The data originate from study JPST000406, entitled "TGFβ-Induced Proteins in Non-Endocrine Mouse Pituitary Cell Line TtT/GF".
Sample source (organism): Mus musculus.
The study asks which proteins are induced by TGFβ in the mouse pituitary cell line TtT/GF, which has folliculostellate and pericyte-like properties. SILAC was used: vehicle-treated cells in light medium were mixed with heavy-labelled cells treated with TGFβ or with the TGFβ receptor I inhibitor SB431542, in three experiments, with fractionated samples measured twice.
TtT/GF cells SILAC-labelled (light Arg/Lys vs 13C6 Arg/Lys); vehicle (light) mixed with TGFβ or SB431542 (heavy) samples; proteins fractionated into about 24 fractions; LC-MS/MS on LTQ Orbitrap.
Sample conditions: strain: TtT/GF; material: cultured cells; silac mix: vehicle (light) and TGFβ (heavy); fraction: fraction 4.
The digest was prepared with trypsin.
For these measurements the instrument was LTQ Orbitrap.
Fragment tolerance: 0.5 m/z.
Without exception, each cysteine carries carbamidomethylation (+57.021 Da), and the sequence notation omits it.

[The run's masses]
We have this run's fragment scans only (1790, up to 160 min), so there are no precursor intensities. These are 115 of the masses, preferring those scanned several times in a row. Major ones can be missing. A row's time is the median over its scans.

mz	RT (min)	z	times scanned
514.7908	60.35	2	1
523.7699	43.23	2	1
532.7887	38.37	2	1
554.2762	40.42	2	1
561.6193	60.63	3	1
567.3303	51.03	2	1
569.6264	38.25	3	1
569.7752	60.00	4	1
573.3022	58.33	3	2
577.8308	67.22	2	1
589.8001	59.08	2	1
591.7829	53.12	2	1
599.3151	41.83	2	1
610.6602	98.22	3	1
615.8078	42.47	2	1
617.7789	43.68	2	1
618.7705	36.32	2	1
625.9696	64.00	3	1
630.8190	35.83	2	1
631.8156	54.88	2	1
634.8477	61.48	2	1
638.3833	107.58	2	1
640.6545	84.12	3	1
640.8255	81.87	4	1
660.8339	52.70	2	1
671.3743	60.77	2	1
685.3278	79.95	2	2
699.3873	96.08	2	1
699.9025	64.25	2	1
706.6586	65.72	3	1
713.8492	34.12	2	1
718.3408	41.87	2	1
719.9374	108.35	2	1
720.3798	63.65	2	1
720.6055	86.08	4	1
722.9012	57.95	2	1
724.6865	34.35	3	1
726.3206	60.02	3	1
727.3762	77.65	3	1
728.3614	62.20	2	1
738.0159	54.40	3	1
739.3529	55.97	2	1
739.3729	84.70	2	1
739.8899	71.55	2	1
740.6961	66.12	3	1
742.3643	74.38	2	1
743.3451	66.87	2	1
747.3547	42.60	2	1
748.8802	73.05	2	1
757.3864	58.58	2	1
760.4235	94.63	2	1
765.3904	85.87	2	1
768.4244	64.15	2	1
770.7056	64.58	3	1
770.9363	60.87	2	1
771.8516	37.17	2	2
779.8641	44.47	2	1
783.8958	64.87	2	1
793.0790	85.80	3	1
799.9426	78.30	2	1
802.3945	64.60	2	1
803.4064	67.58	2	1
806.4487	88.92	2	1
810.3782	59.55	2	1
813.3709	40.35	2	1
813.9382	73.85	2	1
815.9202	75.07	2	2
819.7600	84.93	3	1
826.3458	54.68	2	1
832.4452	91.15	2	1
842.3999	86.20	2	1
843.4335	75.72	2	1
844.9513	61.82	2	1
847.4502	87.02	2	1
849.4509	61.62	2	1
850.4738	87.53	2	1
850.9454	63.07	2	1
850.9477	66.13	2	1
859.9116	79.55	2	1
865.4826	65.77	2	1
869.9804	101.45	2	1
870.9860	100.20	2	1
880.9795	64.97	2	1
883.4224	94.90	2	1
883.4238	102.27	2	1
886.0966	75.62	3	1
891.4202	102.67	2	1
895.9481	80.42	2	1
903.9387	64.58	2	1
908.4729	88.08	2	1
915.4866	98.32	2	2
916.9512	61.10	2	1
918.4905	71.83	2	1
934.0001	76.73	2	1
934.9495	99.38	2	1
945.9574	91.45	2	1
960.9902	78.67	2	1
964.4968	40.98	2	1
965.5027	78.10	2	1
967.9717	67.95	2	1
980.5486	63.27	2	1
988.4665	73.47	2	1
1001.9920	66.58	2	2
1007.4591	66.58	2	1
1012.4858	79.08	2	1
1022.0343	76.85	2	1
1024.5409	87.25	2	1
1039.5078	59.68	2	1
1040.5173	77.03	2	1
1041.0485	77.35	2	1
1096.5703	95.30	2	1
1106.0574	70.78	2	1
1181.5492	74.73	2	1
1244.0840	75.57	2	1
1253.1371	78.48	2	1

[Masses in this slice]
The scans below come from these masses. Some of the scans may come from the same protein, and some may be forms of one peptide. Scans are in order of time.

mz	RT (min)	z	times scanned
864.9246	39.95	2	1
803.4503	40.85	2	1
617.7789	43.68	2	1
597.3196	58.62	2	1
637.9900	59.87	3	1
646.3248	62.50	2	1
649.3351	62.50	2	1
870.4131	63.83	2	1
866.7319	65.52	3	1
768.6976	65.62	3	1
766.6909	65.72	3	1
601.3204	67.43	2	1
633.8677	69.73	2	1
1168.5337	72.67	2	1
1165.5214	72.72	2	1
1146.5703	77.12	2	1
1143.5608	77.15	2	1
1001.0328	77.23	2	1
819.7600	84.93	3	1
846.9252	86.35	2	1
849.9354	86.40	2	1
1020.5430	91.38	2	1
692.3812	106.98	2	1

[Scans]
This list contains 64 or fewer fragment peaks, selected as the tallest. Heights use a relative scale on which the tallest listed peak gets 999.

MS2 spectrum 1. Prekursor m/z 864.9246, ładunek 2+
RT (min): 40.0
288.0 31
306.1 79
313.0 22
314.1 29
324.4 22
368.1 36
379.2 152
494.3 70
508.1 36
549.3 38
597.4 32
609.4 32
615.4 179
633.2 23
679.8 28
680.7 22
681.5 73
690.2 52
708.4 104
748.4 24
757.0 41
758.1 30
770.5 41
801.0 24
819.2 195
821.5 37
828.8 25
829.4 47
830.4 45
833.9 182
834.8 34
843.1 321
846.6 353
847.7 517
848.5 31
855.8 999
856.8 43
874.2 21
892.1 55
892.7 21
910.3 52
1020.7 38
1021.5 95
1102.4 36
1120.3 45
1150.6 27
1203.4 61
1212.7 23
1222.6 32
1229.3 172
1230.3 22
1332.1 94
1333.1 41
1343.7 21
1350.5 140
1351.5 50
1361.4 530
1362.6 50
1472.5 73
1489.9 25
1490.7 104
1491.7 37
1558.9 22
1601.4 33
Candidate peptides:
#1 HTEPNETTPLTEPEK(+6), probability 99%
Source protein: Isoform 2 of Neural cell adhesion molecule 1 (Ncam1, P13595-2)
Peaks accounted for:
368.1,b(3)
379.2,y(3)
508.1,y(4)
609.4,y(5)
681.5,y(12)²⁺
690.2,b(6)-H2O
708.4,b(6)
819.2,y(7)
855.8,precursor-H2O²⁺
910.3,b(8)
1021.5,y(9)
1102.4,b(10)-H2O
1120.3,b(10)
1150.6,y(10)
1203.4,b(11)-H2O
1343.7,y(12)-H2O
1350.5,b(12)
1351.5,b(12)+i
1361.4,y(12)
1362.6,y(12)+i
1472.5,y(13)-H2O
1490.7,y(13)
1491.7,y(13)+i

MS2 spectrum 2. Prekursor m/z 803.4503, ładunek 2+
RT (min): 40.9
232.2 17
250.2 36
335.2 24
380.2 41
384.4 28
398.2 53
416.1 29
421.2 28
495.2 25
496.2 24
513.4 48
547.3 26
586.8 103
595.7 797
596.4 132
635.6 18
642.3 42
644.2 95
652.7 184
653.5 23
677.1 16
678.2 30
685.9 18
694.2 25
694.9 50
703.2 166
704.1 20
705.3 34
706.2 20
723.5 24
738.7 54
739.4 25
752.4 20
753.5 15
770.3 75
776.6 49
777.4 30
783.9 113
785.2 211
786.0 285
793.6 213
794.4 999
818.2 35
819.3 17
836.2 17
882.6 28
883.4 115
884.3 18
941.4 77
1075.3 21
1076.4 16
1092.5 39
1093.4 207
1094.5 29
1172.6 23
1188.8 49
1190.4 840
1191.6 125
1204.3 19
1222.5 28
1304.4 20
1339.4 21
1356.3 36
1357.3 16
Candidate peptides:
#1 EATNPPIIQEEK(+6)PK(+6), probability 99%
Source protein: Protein disulfide-isomerase A3 (Pdia3, P27773)
Peaks accounted for:
250.2,y(2)
384.4,y(3)
398.2,b(4)-H2O
416.1,b(4)
547.3,y(9)²⁺
586.8,y(10)-H2O²⁺
595.7,y(10)²⁺
642.3,y(5)
644.2,y(11)-H2O²⁺ or y(11)-NH3²⁺
652.7,y(11)²⁺
703.2,y(12)²⁺
705.3,b(7)-H2O
770.3,y(6)
794.4,precursor-H2O²⁺
836.2,b(8)
883.4,y(7)
884.3,y(7)+i
1075.3,b(10)-H2O
1093.4,b(10) or y(9)
1172.6,y(10)-H2O
1190.4,y(10)
1191.6,y(10)+i
1222.5,b(11)

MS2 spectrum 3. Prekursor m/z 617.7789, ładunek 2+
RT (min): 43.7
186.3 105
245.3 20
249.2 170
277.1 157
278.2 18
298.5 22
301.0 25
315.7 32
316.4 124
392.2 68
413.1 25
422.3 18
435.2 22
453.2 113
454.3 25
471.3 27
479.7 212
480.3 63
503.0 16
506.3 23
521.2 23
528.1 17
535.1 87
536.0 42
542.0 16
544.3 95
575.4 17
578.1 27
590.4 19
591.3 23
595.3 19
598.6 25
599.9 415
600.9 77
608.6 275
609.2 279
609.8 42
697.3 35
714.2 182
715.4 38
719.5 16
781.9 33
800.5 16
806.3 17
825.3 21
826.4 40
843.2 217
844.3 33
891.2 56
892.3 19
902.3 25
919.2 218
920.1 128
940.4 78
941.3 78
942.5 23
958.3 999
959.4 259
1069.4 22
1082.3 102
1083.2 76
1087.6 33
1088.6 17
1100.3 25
Candidate peptides:
#1 FEDENFHYK(+6), probability 99%
Source protein: Peptidyl-prolyl cis-trans isomerase D (Ppid, Q9CR16)
Peaks accounted for:
249.2,a(2)
277.1,b(2)
316.4,y(2)
392.2,b(3)
435.2,y(3)-H2O
453.2,y(3)
454.3,y(3)+i
479.7,y(7)²⁺
521.2,b(4)
535.1,y(8)-H2O²⁺
544.3,y(8)²⁺
599.9,y(4)
600.9,y(4)+i
608.6,precursor-H2O²⁺
697.3,y(5)-NH3
714.2,y(5)
715.4,y(5)+i
825.3,y(6)-H2O
826.4,y(6)-NH3
843.2,y(6)
844.3,y(6)+i
902.3,b(7)-NH3
919.2,b(7)
920.1,b(7)+i
940.4,y(7)-H2O
958.3,y(7)
959.4,y(7)+i
1069.4,y(8)-H2O
1082.3,b(8)
1083.2,b(8)+i
1087.6,y(8)
1088.6,y(8)+i

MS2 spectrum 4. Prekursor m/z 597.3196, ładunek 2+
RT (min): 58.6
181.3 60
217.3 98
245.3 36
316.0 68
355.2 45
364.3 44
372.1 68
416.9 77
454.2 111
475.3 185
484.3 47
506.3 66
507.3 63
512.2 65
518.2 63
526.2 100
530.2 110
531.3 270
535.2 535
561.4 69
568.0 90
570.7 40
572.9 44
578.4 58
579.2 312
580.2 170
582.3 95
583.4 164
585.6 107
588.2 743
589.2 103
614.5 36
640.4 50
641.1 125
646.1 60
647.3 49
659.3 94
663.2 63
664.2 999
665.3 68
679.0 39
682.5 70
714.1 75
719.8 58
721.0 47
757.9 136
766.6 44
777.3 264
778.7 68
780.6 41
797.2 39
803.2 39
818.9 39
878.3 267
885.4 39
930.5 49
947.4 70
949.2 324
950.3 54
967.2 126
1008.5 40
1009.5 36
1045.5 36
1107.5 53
Candidate peptides:
#1 MLATLEPEQR(+6), probability 99%
Source protein: Delta-1-pyrroline-5-carboxylate synthase (Aldh18a1, Q9Z110)
Peaks accounted for:
316.0,b(3)
475.3,y(8)²⁺
512.2,b(5)-H2O
518.2,y(4)-NH3
530.2,b(5)
535.2,y(4)
588.2,precursor-H2O²⁺
646.1,y(5)-H2O
659.3,b(6)
664.2,y(5)
665.3,y(5)+i
777.3,y(6)
878.3,y(7)
885.4,b(8)
949.2,y(8)
950.3,y(8)+i
1045.5,y(9)-NH3

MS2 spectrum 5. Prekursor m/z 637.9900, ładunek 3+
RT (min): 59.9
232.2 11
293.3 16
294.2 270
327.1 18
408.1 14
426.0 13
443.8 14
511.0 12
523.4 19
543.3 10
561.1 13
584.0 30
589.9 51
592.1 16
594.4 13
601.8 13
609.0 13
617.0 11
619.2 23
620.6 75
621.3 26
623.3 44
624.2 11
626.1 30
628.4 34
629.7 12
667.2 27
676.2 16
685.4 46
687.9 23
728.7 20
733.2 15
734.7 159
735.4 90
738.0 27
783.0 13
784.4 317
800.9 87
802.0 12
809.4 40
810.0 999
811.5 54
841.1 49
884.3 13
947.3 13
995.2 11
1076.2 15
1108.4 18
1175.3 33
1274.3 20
Candidate peptides:
#1 SGSIVVEGHELHEEDIR(+6), probability 99%
Source protein: Isoleucine--tRNA ligase, cytoplasmic (Iars1, Q8BU30)
Peaks accounted for:
294.2,y(2)
623.3,b(12)²⁺
667.2,y(5)
685.4,y(11)²⁺
687.9,b(13)²⁺
734.7,y(12)²⁺
784.4,y(13)²⁺
800.9,b(15)-H2O²⁺
810.0,b(15)²⁺
841.1,y(14)²⁺

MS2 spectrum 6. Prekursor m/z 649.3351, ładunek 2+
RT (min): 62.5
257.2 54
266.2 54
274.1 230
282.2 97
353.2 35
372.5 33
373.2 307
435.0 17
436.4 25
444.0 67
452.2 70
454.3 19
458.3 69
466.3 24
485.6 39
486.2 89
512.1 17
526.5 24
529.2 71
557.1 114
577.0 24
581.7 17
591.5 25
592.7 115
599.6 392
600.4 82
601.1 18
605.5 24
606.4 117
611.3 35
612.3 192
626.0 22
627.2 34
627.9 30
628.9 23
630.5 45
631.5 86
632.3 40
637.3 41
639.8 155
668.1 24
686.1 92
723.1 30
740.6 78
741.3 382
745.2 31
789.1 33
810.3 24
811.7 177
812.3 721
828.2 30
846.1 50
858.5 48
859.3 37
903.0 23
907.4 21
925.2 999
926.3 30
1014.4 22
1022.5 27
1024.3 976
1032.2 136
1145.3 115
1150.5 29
Candidate peptides:
#1 LCVIAECGELK(+6), probability 99%
Source protein: Peptidyl-prolyl cis-trans isomerase D (Ppid, Q9CR16)
Peaks accounted for:
266.2,y(2)
274.1,b(2)
373.2,b(3)
452.2,y(4)
458.3,a(4)
486.2,b(4)
557.1,b(5)
592.7,y(10)²⁺
612.3,y(5)
668.1,b(6)-H2O
686.1,b(6)
741.3,y(6)
812.3,y(7)
828.2,b(7)-H2O
846.1,b(7)
907.4,y(8)-H2O
925.2,y(8)
926.3,y(8)+i
1014.4,b(9)-H2O
1024.3,y(9)
1032.2,b(9)
1145.3,b(10)

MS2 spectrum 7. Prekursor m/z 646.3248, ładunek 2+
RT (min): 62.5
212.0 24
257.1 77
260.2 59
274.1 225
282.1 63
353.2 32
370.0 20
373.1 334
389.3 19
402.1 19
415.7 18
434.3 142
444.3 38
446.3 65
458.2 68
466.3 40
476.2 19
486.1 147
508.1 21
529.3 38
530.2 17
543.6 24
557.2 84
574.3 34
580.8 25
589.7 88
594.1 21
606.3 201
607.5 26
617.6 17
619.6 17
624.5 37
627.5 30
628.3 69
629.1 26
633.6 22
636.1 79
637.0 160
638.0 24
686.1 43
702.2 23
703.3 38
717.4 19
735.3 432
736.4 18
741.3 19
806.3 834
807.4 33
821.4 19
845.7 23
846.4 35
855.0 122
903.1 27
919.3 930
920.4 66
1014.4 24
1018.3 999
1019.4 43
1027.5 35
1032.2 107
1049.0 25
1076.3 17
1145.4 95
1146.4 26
Against scan 6, this peptide measures about 6.02 Da lighter. Recurring here: that scan's b(2), b(3), b(4), b(5), b(6), b(7), b(9) and b(10). Moved by the same mass: scan 6's y(2) to 260.2, y(4) to 446.3, y(5) to 606.3, y(6) to 735.3, y(7) to 806.3.
Candidate peptides:
#1 LCVIAECGELK, probability 99%
Source protein: Peptidyl-prolyl cis-trans isomerase D (Ppid, Q9CR16)
Peaks accounted for:
260.2,y(2)
274.1,b(2)
373.1,b(3)
446.3,y(4)
458.2,a(4)
486.1,b(4)
529.3,a(5)
557.2,b(5)
589.7,y(10)²⁺
606.3,y(5)
607.5,y(5)+i
637.0,precursor-H2O²⁺
686.1,b(6)
735.3,y(6)
736.4,y(6)+i
806.3,y(7)
807.4,y(7)+i
846.4,b(7)
903.1,b(8)
919.3,y(8)
920.4,y(8)+i
1014.4,b(9)-H2O
1018.3,y(9)
1019.4,y(9)+i
1032.2,b(9)
1145.4,b(10)
1146.4,b(10)+i

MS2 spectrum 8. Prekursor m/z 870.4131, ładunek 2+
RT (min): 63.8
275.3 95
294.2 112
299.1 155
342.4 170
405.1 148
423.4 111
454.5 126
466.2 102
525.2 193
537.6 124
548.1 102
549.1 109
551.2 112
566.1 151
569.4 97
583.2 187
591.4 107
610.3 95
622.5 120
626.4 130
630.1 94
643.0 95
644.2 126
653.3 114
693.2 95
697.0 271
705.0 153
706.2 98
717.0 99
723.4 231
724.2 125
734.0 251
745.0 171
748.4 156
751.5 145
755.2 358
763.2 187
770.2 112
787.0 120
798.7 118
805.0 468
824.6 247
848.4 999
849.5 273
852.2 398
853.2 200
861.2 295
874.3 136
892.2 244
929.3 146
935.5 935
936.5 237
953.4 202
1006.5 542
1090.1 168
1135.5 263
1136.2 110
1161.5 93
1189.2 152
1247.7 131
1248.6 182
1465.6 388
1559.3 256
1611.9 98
Candidate peptides:
#1 NCGCLEASPSLEQLR(+6), probability 99%
Source protein: Arginine--tRNA ligase, cytoplasmic (Rars1, Q9D0I9)
Peaks accounted for:
294.2,y(2)
405.1,y(3)-NH3
551.2,y(4)
705.0,y(12)²⁺
751.5,y(6)
848.4,y(7)
849.5,y(7)+i
861.2,precursor-H2O²⁺
892.2,b(8)
935.5,y(8)
936.5,y(8)+i
1006.5,y(9)
1135.5,y(10)
1248.6,y(11)
1465.6,y(13)

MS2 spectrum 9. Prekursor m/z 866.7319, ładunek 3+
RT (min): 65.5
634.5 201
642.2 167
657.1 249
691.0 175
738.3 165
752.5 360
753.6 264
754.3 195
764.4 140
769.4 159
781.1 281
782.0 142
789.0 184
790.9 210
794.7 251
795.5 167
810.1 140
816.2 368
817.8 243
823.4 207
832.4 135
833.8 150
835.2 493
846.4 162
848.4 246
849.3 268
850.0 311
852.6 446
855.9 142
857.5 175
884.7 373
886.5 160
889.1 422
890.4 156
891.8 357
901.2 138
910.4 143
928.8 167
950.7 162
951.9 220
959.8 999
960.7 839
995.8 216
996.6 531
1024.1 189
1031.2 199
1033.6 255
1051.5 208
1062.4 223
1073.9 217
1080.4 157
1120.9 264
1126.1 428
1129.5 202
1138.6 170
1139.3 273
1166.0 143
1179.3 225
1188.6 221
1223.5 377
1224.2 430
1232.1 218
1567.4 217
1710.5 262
Candidate peptides:
#1 SEMEMAHLYSLCDAAHAQTEVAK(+6), probability 99%
Source protein: Mitochondrial import receptor subunit TOM70 (Tomm70, Q9CZW5)
Peaks accounted for:
752.5,y(7)
754.3,y(14)²⁺
816.2,b(7)
835.2,y(15)²⁺
846.4,b(15)-H2O²⁺
891.8,y(16)²⁺
959.8,b(17)²⁺
1073.9,b(19)²⁺
1126.1,y(20)²⁺
1129.5,b(20)-H2O²⁺ or y(11)-NH3
1138.6,b(20)²⁺
1179.3,b(10) or b(21)-H2O²⁺
1223.5,b(22)²⁺

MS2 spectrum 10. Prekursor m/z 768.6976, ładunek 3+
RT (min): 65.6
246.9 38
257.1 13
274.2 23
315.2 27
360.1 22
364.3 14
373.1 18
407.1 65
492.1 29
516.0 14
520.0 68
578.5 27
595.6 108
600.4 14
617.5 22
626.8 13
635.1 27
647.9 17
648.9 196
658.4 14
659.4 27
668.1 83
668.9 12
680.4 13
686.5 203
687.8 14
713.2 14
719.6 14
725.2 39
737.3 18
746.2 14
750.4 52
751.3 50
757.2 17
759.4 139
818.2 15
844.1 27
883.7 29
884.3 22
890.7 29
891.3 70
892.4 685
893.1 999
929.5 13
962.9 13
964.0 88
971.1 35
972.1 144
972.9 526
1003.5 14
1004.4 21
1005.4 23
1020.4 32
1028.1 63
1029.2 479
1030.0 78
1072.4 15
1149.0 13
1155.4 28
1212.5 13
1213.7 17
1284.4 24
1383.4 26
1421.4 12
Candidate peptides:
#1 FVLCPECENPETDLHVNPK(+6), probability 99%
Source protein: Eukaryotic translation initiation factor 5 (Eif5, P59325)
Peaks accounted for:
360.1,b(3)
578.5,y(10)²⁺
595.6,y(15)³⁺
617.5,b(5)
648.9,y(16)³⁺
893.1,y(15)²⁺
964.0,y(16)-H2O²⁺
971.1,b(16)²⁺
972.9,y(16)²⁺
1028.1,b(17)²⁺
1029.2,y(17)²⁺

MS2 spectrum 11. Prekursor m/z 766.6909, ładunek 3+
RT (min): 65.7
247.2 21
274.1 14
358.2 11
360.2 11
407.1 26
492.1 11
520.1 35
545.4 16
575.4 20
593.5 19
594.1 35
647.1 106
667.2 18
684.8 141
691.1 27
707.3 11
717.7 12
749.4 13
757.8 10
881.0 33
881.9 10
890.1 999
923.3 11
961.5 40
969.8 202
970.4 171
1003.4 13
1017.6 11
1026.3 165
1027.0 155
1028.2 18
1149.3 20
Compared with scan 10, this peptide measures about 6.02 Da lighter. Moved by the same mass, divided by the ion's charge: scan 10's y(15)²⁺ to 890.1, y(16)²⁺ to 969.8, y(16)³⁺ to 647.1, y(17)²⁺ to 1026.3.
Candidate peptides:
#1 FVLCPECENPETDLHVNPK, probability 99%
Source protein: Eukaryotic translation initiation factor 5 (Eif5, P59325)
Peaks accounted for:
247.2,b(2)
520.1,b(4)
594.1,y(5)
647.1,y(16)³⁺
684.8,y(17)³⁺
881.0,y(15)-H2O²⁺
890.1,y(15)²⁺
923.3,y(8)
969.8,y(16)²⁺
1026.3,y(17)²⁺
1149.3,b(9)

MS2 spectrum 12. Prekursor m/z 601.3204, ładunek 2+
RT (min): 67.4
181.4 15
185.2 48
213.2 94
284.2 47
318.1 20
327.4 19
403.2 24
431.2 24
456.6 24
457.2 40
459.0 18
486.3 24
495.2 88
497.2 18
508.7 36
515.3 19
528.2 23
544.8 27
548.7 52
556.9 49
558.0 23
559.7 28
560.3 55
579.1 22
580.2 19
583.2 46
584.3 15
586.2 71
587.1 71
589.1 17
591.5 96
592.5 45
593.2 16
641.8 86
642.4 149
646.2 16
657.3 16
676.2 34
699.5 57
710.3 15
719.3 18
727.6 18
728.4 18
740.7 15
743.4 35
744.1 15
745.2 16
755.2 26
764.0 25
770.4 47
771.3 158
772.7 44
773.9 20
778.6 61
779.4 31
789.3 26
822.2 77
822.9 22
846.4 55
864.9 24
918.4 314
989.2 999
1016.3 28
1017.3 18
Candidate peptides:
#1 IVAFENAFER(+6), probability 99%
Source protein: General vesicular transport factor p115 (Uso1, Q9Z1Z0)
Peaks accounted for:
185.2,a(2)
213.2,b(2)
284.2,b(3)
403.2,a(4)
431.2,b(4)
457.2,y(3)
495.2,y(8)²⁺
528.2,y(4)
544.8,y(9)²⁺
560.3,b(5)
642.4,y(5)
771.3,y(6)
918.4,y(7)
989.2,y(8)

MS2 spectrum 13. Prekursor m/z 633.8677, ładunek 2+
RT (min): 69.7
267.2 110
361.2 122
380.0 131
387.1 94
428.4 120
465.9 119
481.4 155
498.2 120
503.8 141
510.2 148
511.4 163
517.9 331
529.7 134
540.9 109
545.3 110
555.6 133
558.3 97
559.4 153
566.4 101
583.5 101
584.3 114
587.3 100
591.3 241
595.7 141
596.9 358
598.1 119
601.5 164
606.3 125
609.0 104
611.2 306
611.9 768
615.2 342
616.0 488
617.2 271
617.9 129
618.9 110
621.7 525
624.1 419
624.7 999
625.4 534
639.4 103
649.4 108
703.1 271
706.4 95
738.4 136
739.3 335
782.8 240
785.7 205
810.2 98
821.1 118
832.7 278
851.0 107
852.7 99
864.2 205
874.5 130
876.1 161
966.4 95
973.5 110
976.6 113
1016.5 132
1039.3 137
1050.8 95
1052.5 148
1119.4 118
Candidate peptides:
#1 LTSLLEETLNK(+6), probability 99%
Source protein: Nuclear receptor-binding protein (Nrbp1, Q99J45)
Peaks accounted for:
267.2,y(2)
380.0,y(3)
387.1,a(4)
481.4,y(4)
510.2,b(5)-H2O
624.7,precursor-H2O²⁺
639.4,b(6)-H2O
739.3,y(6)
1052.5,y(9)

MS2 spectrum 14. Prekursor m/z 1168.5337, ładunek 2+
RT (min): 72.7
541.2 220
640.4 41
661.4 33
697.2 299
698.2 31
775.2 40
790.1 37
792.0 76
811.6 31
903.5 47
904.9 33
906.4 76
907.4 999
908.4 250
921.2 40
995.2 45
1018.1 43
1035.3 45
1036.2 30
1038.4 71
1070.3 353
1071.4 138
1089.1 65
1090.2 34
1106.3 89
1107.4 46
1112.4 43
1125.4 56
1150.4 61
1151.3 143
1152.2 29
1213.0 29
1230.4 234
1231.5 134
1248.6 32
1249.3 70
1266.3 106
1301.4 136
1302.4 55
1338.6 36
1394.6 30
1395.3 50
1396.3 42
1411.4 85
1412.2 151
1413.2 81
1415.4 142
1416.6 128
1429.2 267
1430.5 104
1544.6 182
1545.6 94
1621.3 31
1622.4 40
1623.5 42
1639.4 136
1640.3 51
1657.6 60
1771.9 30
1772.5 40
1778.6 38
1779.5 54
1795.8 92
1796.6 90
Candidate peptides:
#1 IFSGCNIENACYPLGVCAER(+6), probability 99%
Source protein: Cytidine deaminase (Cda, P56389)
Peaks accounted for:
541.2,y(4)
640.4,y(5)
697.2,y(6)
698.2,y(6)+i
775.2,b(7)-NH3
907.4,y(8)
908.4,y(8)+i
921.2,b(8)
1018.1,b(9)-NH3
1035.3,b(9)
1036.2,b(9)+i
1038.4,y(18)²⁺
1070.3,y(9)
1071.4,y(9)+i
1106.3,b(10)
1107.4,b(10)+i
1230.4,y(10)
1231.5,y(10)+i
1249.3,b(11)-NH3
1266.3,b(11)
1301.4,y(11)
1302.4,y(11)+i
1411.4,b(12)-H2O
1412.2,b(12)-NH3
1413.2,b(12)-NH3+i
1415.4,y(12)
1416.6,y(12)+i
1429.2,b(12)
1544.6,y(13)
1545.6,y(13)+i
1622.4,b(14)-NH3
1623.5,b(14)-NH3+i
1639.4,b(14)
1640.3,b(14)+i
1657.6,y(14)
1778.6,b(16)-NH3
1795.8,b(16)
1796.6,b(16)+i

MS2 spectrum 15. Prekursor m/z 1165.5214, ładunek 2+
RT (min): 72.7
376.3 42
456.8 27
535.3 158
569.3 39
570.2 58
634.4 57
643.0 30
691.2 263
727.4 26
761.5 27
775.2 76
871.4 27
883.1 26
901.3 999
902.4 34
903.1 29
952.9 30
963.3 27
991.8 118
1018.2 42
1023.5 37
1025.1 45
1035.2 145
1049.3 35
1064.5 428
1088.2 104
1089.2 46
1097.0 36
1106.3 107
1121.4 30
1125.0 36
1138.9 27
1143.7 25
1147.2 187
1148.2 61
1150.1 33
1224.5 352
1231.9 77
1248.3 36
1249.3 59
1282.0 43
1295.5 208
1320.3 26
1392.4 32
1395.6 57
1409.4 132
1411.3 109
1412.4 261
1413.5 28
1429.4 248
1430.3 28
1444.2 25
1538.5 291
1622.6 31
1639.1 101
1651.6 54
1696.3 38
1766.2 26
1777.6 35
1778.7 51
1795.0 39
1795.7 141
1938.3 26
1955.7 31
Relative to scan 14, this peptide measures about 6.02 Da lighter. Recurring here: scan 14's b(9), b(10), b(12) and b(16). Shifted by that mass: that scan's y(4) to 535.3, y(5) to 634.4, y(6) to 691.2, y(8) to 901.3, y(9) to 1064.5.
Candidate peptides:
#1 IFSGCNIENACYPLGVCAER, probability 99%
Source protein: Cytidine deaminase (Cda, P56389)
Peaks accounted for:
535.3,y(4)
634.4,y(5)
691.2,y(6)
775.2,b(7)-NH3
901.3,y(8)
902.4,y(8)+i
963.3,y(16)²⁺
991.8,y(17)²⁺
1018.2,b(9)-NH3
1035.2,b(9)
1064.5,y(9)
1088.2,b(10)-H2O
1106.3,b(10)
1224.5,y(10)
1248.3,b(11)-H2O
1249.3,b(11)-NH3
1295.5,y(11)
1392.4,y(12)-NH3
1409.4,y(12)
1411.3,b(12)-H2O
1412.4,b(12)-NH3
1413.5,b(12)-NH3+i
1429.4,b(12)
1430.3,b(12)+i
1538.5,y(13)
1622.6,b(14)-NH3
1651.6,y(14)
1777.6,b(16)-H2O
1778.7,b(16)-NH3
1795.7,b(16)
1955.7,b(17)

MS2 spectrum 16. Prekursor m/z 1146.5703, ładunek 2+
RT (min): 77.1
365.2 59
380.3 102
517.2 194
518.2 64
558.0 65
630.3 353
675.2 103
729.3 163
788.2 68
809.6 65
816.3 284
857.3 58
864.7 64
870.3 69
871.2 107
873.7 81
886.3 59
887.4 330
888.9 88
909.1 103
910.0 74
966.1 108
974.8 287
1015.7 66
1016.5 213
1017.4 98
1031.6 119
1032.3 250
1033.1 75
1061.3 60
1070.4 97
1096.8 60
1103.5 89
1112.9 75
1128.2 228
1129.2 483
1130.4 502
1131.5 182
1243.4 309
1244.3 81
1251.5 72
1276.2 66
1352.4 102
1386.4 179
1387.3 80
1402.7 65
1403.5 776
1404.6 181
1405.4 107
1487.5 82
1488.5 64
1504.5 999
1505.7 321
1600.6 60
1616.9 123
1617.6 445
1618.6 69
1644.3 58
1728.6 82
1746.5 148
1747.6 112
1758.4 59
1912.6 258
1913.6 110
Candidate peptides:
#1 VEDMAELTCLNEASVLHNLK(+6), probability 99%
Source protein: Myosin-9 (Myh9, Q8VDD5) (or a close relative)
Peaks accounted for:
380.3,y(3)
517.2,y(4)
518.2,y(4)+i
630.3,y(5)
675.2,b(6)
729.3,y(6)
788.2,b(7)
809.6,y(14)²⁺
816.3,y(7)
870.3,y(8)-NH3
871.2,b(8)-H2O
873.7,y(15)²⁺
887.4,y(8)
966.1,y(17)-H2O²⁺
974.8,y(17)²⁺
1016.5,y(9)
1017.4,y(9)+i
1032.3,y(18)²⁺ or b(9)-NH3
1070.4,b(19)²⁺
1096.8,y(19)²⁺
1130.4,y(10)
1131.5,y(10)+i
1243.4,y(11)
1244.3,y(11)+i
1276.2,b(11)
1386.4,y(12)-NH3
1387.3,y(12)-NH3+i
1403.5,y(12)
1404.6,y(12)+i
1487.5,y(13)-NH3
1488.5,y(13)-NH3+i
1504.5,y(13)
1505.7,y(13)+i
1600.6,y(14)-NH3
1617.6,y(14)
1618.6,y(14)+i
1746.5,y(15)
1747.6,y(15)+i
1758.4,b(16)-NH3
1912.6,b(17)
1913.6,b(17)+i

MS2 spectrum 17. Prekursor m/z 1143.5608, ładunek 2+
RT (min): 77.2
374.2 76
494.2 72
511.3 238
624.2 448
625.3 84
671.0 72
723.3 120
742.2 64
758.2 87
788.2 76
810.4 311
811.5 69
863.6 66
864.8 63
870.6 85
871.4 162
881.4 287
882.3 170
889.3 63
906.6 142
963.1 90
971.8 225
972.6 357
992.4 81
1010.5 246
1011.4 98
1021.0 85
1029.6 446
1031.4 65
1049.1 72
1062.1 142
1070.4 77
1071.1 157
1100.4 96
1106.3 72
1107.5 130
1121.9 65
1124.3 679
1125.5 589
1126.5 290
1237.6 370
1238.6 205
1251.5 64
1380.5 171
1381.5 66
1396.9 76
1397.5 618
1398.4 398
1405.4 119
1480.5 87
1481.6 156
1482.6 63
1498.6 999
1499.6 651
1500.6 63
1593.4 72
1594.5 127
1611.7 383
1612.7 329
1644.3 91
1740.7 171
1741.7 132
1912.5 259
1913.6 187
Compared with scan 16, this peptide measures about 6.02 Da lighter. Shared peaks include scan 16's b(7), b(17) and b(19)²⁺. Shifted by that mass: scan 16's y(3) to 374.2, y(4) to 511.3, y(5) to 624.2, y(6) to 723.3, y(7) to 810.4.
Candidate peptides:
#1 VEDMAELTCLNEASVLHNLK, probability 99%
Source protein: Myosin-9 (Myh9, Q8VDD5) (or a close relative)
Peaks accounted for:
374.2,y(3)
494.2,y(4)-NH3
511.3,y(4)
624.2,y(5)
625.3,y(5)+i
723.3,y(6)
788.2,b(7)
810.4,y(7)
811.5,y(7)+i
871.4,b(8)-H2O or y(15)²⁺
881.4,y(8)
882.3,y(8)+i
889.3,b(8)
906.6,y(16)²⁺
963.1,y(17)-H2O²⁺
971.8,y(17)²⁺
992.4,y(9)-H2O
1010.5,y(9)
1011.4,y(9)+i
1029.6,y(18)²⁺
1031.4,b(9)-H2O
1049.1,b(9)
1070.4,b(19)²⁺
1106.3,y(10)-H2O
1107.5,y(10)-NH3
1124.3,y(10)
1237.6,y(11)
1238.6,y(11)+i
1380.5,y(12)-NH3
1381.5,y(12)-NH3+i
1397.5,y(12)
1398.4,y(12)+i
1405.4,b(12)
1480.5,y(13)-H2O
1481.6,y(13)-NH3
1482.6,y(13)-NH3+i
1498.6,y(13)
1499.6,y(13)+i
1594.5,y(14)-NH3
1611.7,y(14)
1612.7,y(14)+i
1740.7,y(15)
1741.7,y(15)+i
1912.5,b(17)
1913.6,b(17)+i

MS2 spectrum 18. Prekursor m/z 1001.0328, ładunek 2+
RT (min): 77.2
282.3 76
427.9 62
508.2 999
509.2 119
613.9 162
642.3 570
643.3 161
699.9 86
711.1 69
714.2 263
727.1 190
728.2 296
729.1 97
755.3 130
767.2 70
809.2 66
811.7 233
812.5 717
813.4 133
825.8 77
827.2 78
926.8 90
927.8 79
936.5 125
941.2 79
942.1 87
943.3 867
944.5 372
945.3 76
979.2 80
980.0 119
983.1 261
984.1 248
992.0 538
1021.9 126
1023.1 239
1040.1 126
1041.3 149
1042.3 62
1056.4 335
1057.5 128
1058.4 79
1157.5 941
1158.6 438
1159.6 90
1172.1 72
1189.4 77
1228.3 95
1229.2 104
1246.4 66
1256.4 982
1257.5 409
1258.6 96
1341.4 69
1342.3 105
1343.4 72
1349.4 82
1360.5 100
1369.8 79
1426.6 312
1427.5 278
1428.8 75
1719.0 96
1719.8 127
Candidate peptides:
#1 EANMEGIVTIMGLK(+6)PETR(+6), probability 99%
Source protein: Isoform 2 of Neural cell adhesion molecule 1 (Ncam1, P13595-2) (or a close relative)
Peaks accounted for:
427.9,b(4)-H2O
508.2,y(4)
509.2,y(4)+i
613.9,b(6)-H2O
642.3,y(5)
643.3,y(5)+i
714.2,y(13)²⁺
727.1,b(7)-H2O
728.2,b(7)-NH3
729.1,b(7)-NH3+i
755.3,y(6)
812.5,y(7)
813.4,y(7)+i
827.2,b(8)-NH3
936.5,y(17)²⁺
943.3,y(8)
944.5,y(8)+i
992.0,precursor-H2O²⁺
1040.1,b(10)-H2O
1041.3,b(10)-NH3
1042.3,b(10)-NH3+i
1056.4,y(9)
1057.5,y(9)+i
1157.5,y(10)
1158.6,y(10)+i
1189.4,b(11)
1228.3,b(12)-H2O
1246.4,b(12)
1256.4,y(11)
1257.5,y(11)+i
1341.4,b(13)-H2O
1342.3,b(13)-NH3
1343.4,b(13)-NH3+i
1369.8,y(12)
1426.6,y(13)
1427.5,y(13)+i
1719.8,b(16)

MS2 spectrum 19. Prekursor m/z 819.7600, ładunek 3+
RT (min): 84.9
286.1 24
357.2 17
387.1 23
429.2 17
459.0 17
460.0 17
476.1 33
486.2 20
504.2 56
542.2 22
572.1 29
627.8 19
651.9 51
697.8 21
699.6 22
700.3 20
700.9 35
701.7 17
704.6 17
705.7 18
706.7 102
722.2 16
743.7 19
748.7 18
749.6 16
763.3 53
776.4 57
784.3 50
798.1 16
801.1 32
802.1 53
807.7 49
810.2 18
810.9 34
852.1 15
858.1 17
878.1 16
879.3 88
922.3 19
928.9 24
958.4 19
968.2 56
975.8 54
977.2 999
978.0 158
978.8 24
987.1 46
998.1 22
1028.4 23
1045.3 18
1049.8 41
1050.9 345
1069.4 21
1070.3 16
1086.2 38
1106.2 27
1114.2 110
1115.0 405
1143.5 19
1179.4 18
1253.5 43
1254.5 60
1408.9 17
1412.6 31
Candidate peptides:
#1 VEGAFPVTMLPGDGVGPELMHAVK(+6), probability 99%
Source protein: Isocitrate dehydrogenase [NAD] subunit, mitochondrial (Idh3b, Q91VA7)
Peaks accounted for:
504.2,b(5)
651.9,y(19)³⁺
700.9,y(20)³⁺
706.7,y(14)²⁺
763.3,y(15)²⁺
801.1,b(8)
879.3,y(17)²⁺
928.9,y(18)²⁺
968.2,y(19)-H2O²⁺
977.2,y(19)²⁺
987.1,y(9)
1050.9,y(20)²⁺
1069.4,y(10)-NH3
1070.3,y(10)-NH3+i
1114.2,a(11)
1115.0,y(22)²⁺
1412.6,y(14)

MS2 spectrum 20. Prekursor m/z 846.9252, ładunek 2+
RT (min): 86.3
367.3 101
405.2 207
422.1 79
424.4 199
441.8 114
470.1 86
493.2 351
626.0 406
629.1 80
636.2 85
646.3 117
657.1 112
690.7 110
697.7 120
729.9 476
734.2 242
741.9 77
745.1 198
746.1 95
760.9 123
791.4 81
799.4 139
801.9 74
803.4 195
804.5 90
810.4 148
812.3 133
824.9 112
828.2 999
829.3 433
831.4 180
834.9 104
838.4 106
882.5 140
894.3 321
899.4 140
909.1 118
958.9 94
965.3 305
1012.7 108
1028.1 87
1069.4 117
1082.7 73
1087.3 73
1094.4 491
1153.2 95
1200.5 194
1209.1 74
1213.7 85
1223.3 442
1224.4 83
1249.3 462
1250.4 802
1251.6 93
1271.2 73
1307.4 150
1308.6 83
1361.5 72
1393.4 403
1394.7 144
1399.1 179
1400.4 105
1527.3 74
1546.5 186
Candidate peptides:
#1 WLGLEEACQLAQFK, probability 99%
Source protein: Bis(5'-nucleosyl)-tetraphosphatase [asymmetrical] (Nudt2, P56380)
Peaks accounted for:
422.1,y(3)
470.1,b(4)
493.2,y(4)
734.2,y(6)
799.4,b(7)
894.3,y(7)
965.3,y(8)
1069.4,b(9)-H2O
1087.3,b(9)
1094.4,y(9)
1200.5,b(10)
1223.3,y(10)
1224.4,y(10)+i
1271.2,b(11)
1393.4,y(12)
1546.5,b(13)

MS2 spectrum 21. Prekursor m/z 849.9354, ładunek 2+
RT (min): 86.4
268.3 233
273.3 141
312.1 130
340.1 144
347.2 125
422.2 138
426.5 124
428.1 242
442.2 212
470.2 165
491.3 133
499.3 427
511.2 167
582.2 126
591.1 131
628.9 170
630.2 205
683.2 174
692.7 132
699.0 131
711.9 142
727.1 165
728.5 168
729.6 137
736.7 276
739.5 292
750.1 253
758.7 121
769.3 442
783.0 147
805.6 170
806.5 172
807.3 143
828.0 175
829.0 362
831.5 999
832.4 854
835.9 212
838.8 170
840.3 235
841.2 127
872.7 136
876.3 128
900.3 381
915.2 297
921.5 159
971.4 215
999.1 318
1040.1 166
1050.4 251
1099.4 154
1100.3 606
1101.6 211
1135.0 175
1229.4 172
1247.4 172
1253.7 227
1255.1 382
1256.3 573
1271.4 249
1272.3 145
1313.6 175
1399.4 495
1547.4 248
Against scan 20, this peptide measures about 6.02 Da heavier. The peaks in common include that scan's b(4) and b(11). Shifted by that mass: that scan's y(3) to 428.1, y(4) to 499.3, y(7) to 900.3, y(8) to 971.4, y(9) to 1100.3.
Candidate peptides:
#1 WLGLEEACQLAQFK(+6), probability 99%
Source protein: Bis(5'-nucleosyl)-tetraphosphatase [asymmetrical] (Nudt2, P56380)
Peaks accounted for:
428.1,y(3)
470.2,b(4)
499.3,y(4)
900.3,y(7)
971.4,y(8)
1100.3,y(9)
1229.4,y(10)
1271.4,b(11)
1272.3,b(11)+i
1399.4,y(12)

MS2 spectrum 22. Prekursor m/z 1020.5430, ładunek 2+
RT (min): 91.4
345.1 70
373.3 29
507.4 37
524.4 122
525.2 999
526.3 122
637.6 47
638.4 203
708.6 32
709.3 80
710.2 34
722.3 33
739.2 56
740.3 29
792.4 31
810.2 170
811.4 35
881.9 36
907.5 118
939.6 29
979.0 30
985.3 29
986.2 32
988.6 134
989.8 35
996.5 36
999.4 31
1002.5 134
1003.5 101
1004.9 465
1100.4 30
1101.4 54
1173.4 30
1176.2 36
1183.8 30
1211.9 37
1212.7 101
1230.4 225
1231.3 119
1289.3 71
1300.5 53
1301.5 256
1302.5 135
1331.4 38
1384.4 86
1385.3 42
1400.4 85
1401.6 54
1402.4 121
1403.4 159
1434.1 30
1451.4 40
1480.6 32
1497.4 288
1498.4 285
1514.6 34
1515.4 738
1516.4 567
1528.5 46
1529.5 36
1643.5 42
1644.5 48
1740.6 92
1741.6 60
Candidate peptides:
#1 IIGLDQVAGM(ox)SETALPGAFK(+6), probability 99%
Source protein: Myosin-9 (Myh9, Q8VDD5)
Peaks accounted for:
525.2,y(5)
526.3,y(5)+i
638.4,y(6)
709.3,y(7)
710.2,y(7)+i
722.3,b(7)-NH3
739.2,b(7)
740.3,b(7)+i
810.2,y(8) or b(8)
907.5,y(18)²⁺
1101.4,b(11)
1173.4,y(11)
1230.4,y(12) or b(12)
1301.5,y(13)
1302.5,y(13)+i
1331.4,b(13)
1384.4,b(14)-H2O
1400.4,y(14)
1402.4,b(14)
1497.4,b(15)-H2O
1498.4,b(15)-H2O+i
1515.4,b(15)
1516.4,b(15)+i
1528.5,y(15)
1529.5,y(15)+i
1643.5,y(16)
1644.5,y(16)+i
1740.6,b(18)
1741.6,b(18)+i

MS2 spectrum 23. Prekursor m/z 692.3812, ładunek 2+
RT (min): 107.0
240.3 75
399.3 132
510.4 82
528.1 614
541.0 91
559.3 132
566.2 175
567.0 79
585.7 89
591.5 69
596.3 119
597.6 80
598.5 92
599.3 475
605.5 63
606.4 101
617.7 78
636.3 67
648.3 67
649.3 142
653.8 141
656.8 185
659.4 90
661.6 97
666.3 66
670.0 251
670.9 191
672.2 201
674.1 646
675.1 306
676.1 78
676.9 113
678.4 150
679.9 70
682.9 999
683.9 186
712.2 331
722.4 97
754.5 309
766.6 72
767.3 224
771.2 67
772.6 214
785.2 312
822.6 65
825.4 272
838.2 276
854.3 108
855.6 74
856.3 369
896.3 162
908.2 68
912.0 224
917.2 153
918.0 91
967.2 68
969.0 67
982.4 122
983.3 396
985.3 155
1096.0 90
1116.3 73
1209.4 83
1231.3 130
Candidate peptides:
#1 SSLLSALLAEMDK(+6), probability 99%
Source protein: Multidrug resistance-associated protein 1 (Abcc1, O35379)
Peaks accounted for:
528.1,y(4)
596.3,y(11)-H2O²⁺
599.3,y(5)
672.2,b(7)
682.9,precursor-H2O²⁺
712.2,y(6)
767.3,b(8)-H2O
785.2,b(8)
825.4,y(7)
856.3,b(9)
896.3,y(8)
967.2,b(10)-H2O
983.3,y(9)
985.3,b(10)
1116.3,b(11)
1209.4,y(11)

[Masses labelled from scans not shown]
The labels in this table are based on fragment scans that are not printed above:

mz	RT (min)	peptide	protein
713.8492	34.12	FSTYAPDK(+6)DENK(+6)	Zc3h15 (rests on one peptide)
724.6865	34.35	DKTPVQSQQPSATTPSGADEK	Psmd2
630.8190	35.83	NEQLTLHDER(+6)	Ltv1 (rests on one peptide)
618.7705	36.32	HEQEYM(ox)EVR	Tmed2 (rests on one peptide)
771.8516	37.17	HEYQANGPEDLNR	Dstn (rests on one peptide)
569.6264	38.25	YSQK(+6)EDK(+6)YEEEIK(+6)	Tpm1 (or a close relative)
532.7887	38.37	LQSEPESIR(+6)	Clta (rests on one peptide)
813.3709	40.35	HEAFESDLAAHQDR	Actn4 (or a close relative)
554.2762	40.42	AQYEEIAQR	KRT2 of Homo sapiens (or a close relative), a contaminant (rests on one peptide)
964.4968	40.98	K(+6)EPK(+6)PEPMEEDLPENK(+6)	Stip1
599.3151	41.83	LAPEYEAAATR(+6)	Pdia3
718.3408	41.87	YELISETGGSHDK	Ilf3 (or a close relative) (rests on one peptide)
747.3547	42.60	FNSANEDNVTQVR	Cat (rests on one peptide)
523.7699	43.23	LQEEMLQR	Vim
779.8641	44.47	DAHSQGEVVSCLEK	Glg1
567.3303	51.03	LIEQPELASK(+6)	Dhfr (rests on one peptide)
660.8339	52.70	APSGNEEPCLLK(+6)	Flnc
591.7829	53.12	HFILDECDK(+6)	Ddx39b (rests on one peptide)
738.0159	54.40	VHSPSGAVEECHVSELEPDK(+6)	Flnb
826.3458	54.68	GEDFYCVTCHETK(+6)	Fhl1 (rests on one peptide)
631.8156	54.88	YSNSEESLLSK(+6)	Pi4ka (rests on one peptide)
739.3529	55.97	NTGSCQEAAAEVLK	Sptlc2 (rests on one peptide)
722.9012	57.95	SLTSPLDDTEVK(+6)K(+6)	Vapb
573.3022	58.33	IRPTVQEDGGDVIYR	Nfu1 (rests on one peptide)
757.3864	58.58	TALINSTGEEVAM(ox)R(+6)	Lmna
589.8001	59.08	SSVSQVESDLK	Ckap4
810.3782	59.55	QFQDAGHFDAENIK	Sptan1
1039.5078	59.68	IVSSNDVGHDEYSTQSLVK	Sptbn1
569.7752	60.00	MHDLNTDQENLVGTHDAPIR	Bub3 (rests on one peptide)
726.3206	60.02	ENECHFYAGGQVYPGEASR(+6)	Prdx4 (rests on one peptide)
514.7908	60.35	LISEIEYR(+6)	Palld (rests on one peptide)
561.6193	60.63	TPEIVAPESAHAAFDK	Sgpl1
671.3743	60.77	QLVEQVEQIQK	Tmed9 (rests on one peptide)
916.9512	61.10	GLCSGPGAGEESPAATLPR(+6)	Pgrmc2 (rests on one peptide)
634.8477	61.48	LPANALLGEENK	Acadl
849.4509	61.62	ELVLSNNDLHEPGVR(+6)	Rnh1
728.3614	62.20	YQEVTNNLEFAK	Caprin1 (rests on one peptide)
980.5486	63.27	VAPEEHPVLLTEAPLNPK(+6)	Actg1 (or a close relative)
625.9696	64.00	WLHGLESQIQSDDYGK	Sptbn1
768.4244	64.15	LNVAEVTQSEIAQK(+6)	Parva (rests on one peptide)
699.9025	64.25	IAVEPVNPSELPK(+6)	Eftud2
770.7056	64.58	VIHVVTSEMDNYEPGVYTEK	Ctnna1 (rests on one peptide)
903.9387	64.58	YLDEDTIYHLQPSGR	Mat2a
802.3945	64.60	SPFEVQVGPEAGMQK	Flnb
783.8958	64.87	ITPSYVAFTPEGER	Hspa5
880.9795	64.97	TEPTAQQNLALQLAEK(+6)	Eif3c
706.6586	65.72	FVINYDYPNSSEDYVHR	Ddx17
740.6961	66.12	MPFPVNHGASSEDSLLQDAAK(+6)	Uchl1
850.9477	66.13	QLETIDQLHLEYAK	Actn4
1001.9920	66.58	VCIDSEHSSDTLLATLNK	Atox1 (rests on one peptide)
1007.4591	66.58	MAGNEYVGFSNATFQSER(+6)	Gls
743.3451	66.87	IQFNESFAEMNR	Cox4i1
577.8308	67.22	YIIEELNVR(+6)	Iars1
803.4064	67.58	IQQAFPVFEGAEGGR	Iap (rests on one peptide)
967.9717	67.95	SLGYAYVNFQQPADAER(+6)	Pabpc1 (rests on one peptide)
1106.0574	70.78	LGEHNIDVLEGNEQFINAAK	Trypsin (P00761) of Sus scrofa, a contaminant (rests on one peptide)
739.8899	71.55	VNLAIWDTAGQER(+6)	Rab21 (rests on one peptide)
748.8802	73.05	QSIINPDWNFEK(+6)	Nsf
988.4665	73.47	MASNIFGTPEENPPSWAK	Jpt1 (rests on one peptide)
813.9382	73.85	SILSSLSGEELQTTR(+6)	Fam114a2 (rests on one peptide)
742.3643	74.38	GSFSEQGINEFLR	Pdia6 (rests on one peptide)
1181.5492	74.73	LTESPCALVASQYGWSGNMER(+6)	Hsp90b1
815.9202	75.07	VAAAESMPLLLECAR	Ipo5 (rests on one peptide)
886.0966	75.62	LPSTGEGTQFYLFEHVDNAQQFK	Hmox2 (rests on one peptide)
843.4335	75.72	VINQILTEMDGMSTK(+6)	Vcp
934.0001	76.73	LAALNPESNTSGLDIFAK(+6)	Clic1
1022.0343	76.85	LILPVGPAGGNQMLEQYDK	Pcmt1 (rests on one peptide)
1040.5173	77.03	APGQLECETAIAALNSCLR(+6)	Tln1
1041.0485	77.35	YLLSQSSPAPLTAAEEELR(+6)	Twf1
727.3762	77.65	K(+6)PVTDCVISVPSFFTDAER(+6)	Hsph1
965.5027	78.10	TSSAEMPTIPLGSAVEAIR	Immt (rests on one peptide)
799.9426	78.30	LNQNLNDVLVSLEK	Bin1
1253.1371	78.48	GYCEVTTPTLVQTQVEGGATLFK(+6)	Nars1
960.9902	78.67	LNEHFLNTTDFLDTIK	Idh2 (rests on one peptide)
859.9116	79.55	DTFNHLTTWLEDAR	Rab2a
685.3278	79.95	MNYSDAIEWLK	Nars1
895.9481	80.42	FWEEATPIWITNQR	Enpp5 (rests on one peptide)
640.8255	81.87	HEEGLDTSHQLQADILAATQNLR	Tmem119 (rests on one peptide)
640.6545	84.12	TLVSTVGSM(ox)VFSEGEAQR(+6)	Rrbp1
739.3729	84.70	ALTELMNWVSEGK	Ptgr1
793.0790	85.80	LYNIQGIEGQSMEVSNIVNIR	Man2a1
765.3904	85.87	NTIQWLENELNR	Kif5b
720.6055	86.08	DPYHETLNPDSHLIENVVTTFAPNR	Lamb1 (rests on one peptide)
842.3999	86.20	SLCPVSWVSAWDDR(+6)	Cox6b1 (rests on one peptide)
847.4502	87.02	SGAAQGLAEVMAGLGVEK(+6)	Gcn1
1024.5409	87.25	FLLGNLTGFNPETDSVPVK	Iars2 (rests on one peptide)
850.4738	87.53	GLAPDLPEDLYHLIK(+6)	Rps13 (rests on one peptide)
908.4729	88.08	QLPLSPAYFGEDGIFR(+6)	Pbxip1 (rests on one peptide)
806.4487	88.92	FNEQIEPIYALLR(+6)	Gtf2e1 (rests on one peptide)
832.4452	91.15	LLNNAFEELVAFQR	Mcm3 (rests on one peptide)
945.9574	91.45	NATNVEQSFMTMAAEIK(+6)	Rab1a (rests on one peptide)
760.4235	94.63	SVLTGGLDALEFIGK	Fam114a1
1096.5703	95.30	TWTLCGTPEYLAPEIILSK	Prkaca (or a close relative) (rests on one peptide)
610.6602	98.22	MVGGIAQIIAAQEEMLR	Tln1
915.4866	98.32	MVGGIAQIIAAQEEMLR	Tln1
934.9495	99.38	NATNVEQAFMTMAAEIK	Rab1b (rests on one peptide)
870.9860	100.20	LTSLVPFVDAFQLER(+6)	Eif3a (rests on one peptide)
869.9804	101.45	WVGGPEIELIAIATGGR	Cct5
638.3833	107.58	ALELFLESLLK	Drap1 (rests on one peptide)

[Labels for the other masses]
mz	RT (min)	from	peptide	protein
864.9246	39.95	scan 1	HTEPNETTPLTEPEK(+6)	Ncam1
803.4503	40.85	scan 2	EATNPPIIQEEK(+6)PK(+6)	Pdia3
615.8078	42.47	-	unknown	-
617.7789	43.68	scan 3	FEDENFHYK(+6)	Ppid
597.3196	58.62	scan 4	MLATLEPEQR(+6)	Aldh18a1
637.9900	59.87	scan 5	SGSIVVEGHELHEEDIR(+6)	Iars1
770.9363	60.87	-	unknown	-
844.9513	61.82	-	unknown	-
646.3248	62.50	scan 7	LCVIAECGELK	Ppid
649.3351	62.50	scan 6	LCVIAECGELK(+6)	Ppid
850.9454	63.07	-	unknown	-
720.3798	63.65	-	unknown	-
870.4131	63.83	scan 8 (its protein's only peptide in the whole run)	NCGCLEASPSLEQLR(+6)	Rars1 (rests on one peptide)
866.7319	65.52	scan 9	SEMEMAHLYSLCDAAHAQTEVAK(+6)	Tomm70
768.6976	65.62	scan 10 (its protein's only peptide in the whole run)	FVLCPECENPETDLHVNPK(+6)	Eif5 (rests on one peptide)
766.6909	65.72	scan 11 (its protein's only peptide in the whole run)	FVLCPECENPETDLHVNPK	Eif5 (rests on one peptide)
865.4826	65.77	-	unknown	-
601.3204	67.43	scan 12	IVAFENAFER(+6)	Uso1
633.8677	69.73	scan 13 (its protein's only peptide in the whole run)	LTSLLEETLNK(+6)	Nrbp1 (rests on one peptide)
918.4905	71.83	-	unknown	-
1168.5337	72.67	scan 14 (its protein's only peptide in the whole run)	IFSGCNIENACYPLGVCAER(+6)	Cda (rests on one peptide)
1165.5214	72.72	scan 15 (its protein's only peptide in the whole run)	IFSGCNIENACYPLGVCAER	Cda (rests on one peptide)
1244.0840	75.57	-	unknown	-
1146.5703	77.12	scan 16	VEDMAELTCLNEASVLHNLK(+6)	Myh9 (or a close relative)
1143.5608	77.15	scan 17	VEDMAELTCLNEASVLHNLK	Myh9 (or a close relative)
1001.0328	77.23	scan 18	EANMEGIVTIMGLK(+6)PETR(+6)	Ncam1 (or a close relative)
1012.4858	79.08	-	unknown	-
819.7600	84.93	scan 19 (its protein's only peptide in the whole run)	VEGAFPVTMLPGDGVGPELMHAVK(+6)	Idh3b (rests on one peptide)
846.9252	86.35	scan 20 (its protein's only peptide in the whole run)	WLGLEEACQLAQFK	Nudt2 (rests on one peptide)
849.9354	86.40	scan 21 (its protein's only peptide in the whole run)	WLGLEEACQLAQFK(+6)	Nudt2 (rests on one peptide)
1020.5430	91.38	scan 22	IIGLDQVAGM(ox)SETALPGAFK(+6)	Myh9
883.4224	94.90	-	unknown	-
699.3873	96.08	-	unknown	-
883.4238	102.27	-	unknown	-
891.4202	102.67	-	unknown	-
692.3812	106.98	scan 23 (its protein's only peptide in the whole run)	SSLLSALLAEMDK(+6)	Abcc1 (rests on one peptide)
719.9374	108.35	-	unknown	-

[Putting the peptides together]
- Scans 1 and 18: 2 peptides of Isoform 2 of Neural cell adhesion molecule 1 (Ncam1, P13595-2). These scans cover residues 555-572 and 796-810 of its 848 residues. 1 of the peptides could also come from a close relative.
- Scans 3, 6 and 7: 2 peptides of Peptidyl-prolyl cis-trans isomerase D (Ppid, Q9CR16). These scans cover residues 103-111 and 175-185 of its 370 residues.
- Scans 16, 17 and 22: 2 peptides of Myosin-9 (Myh9, Q8VDD5). These scans cover residues 83-102 and 618-637 of its 1960 residues. 1 of the peptides could also come from a close relative.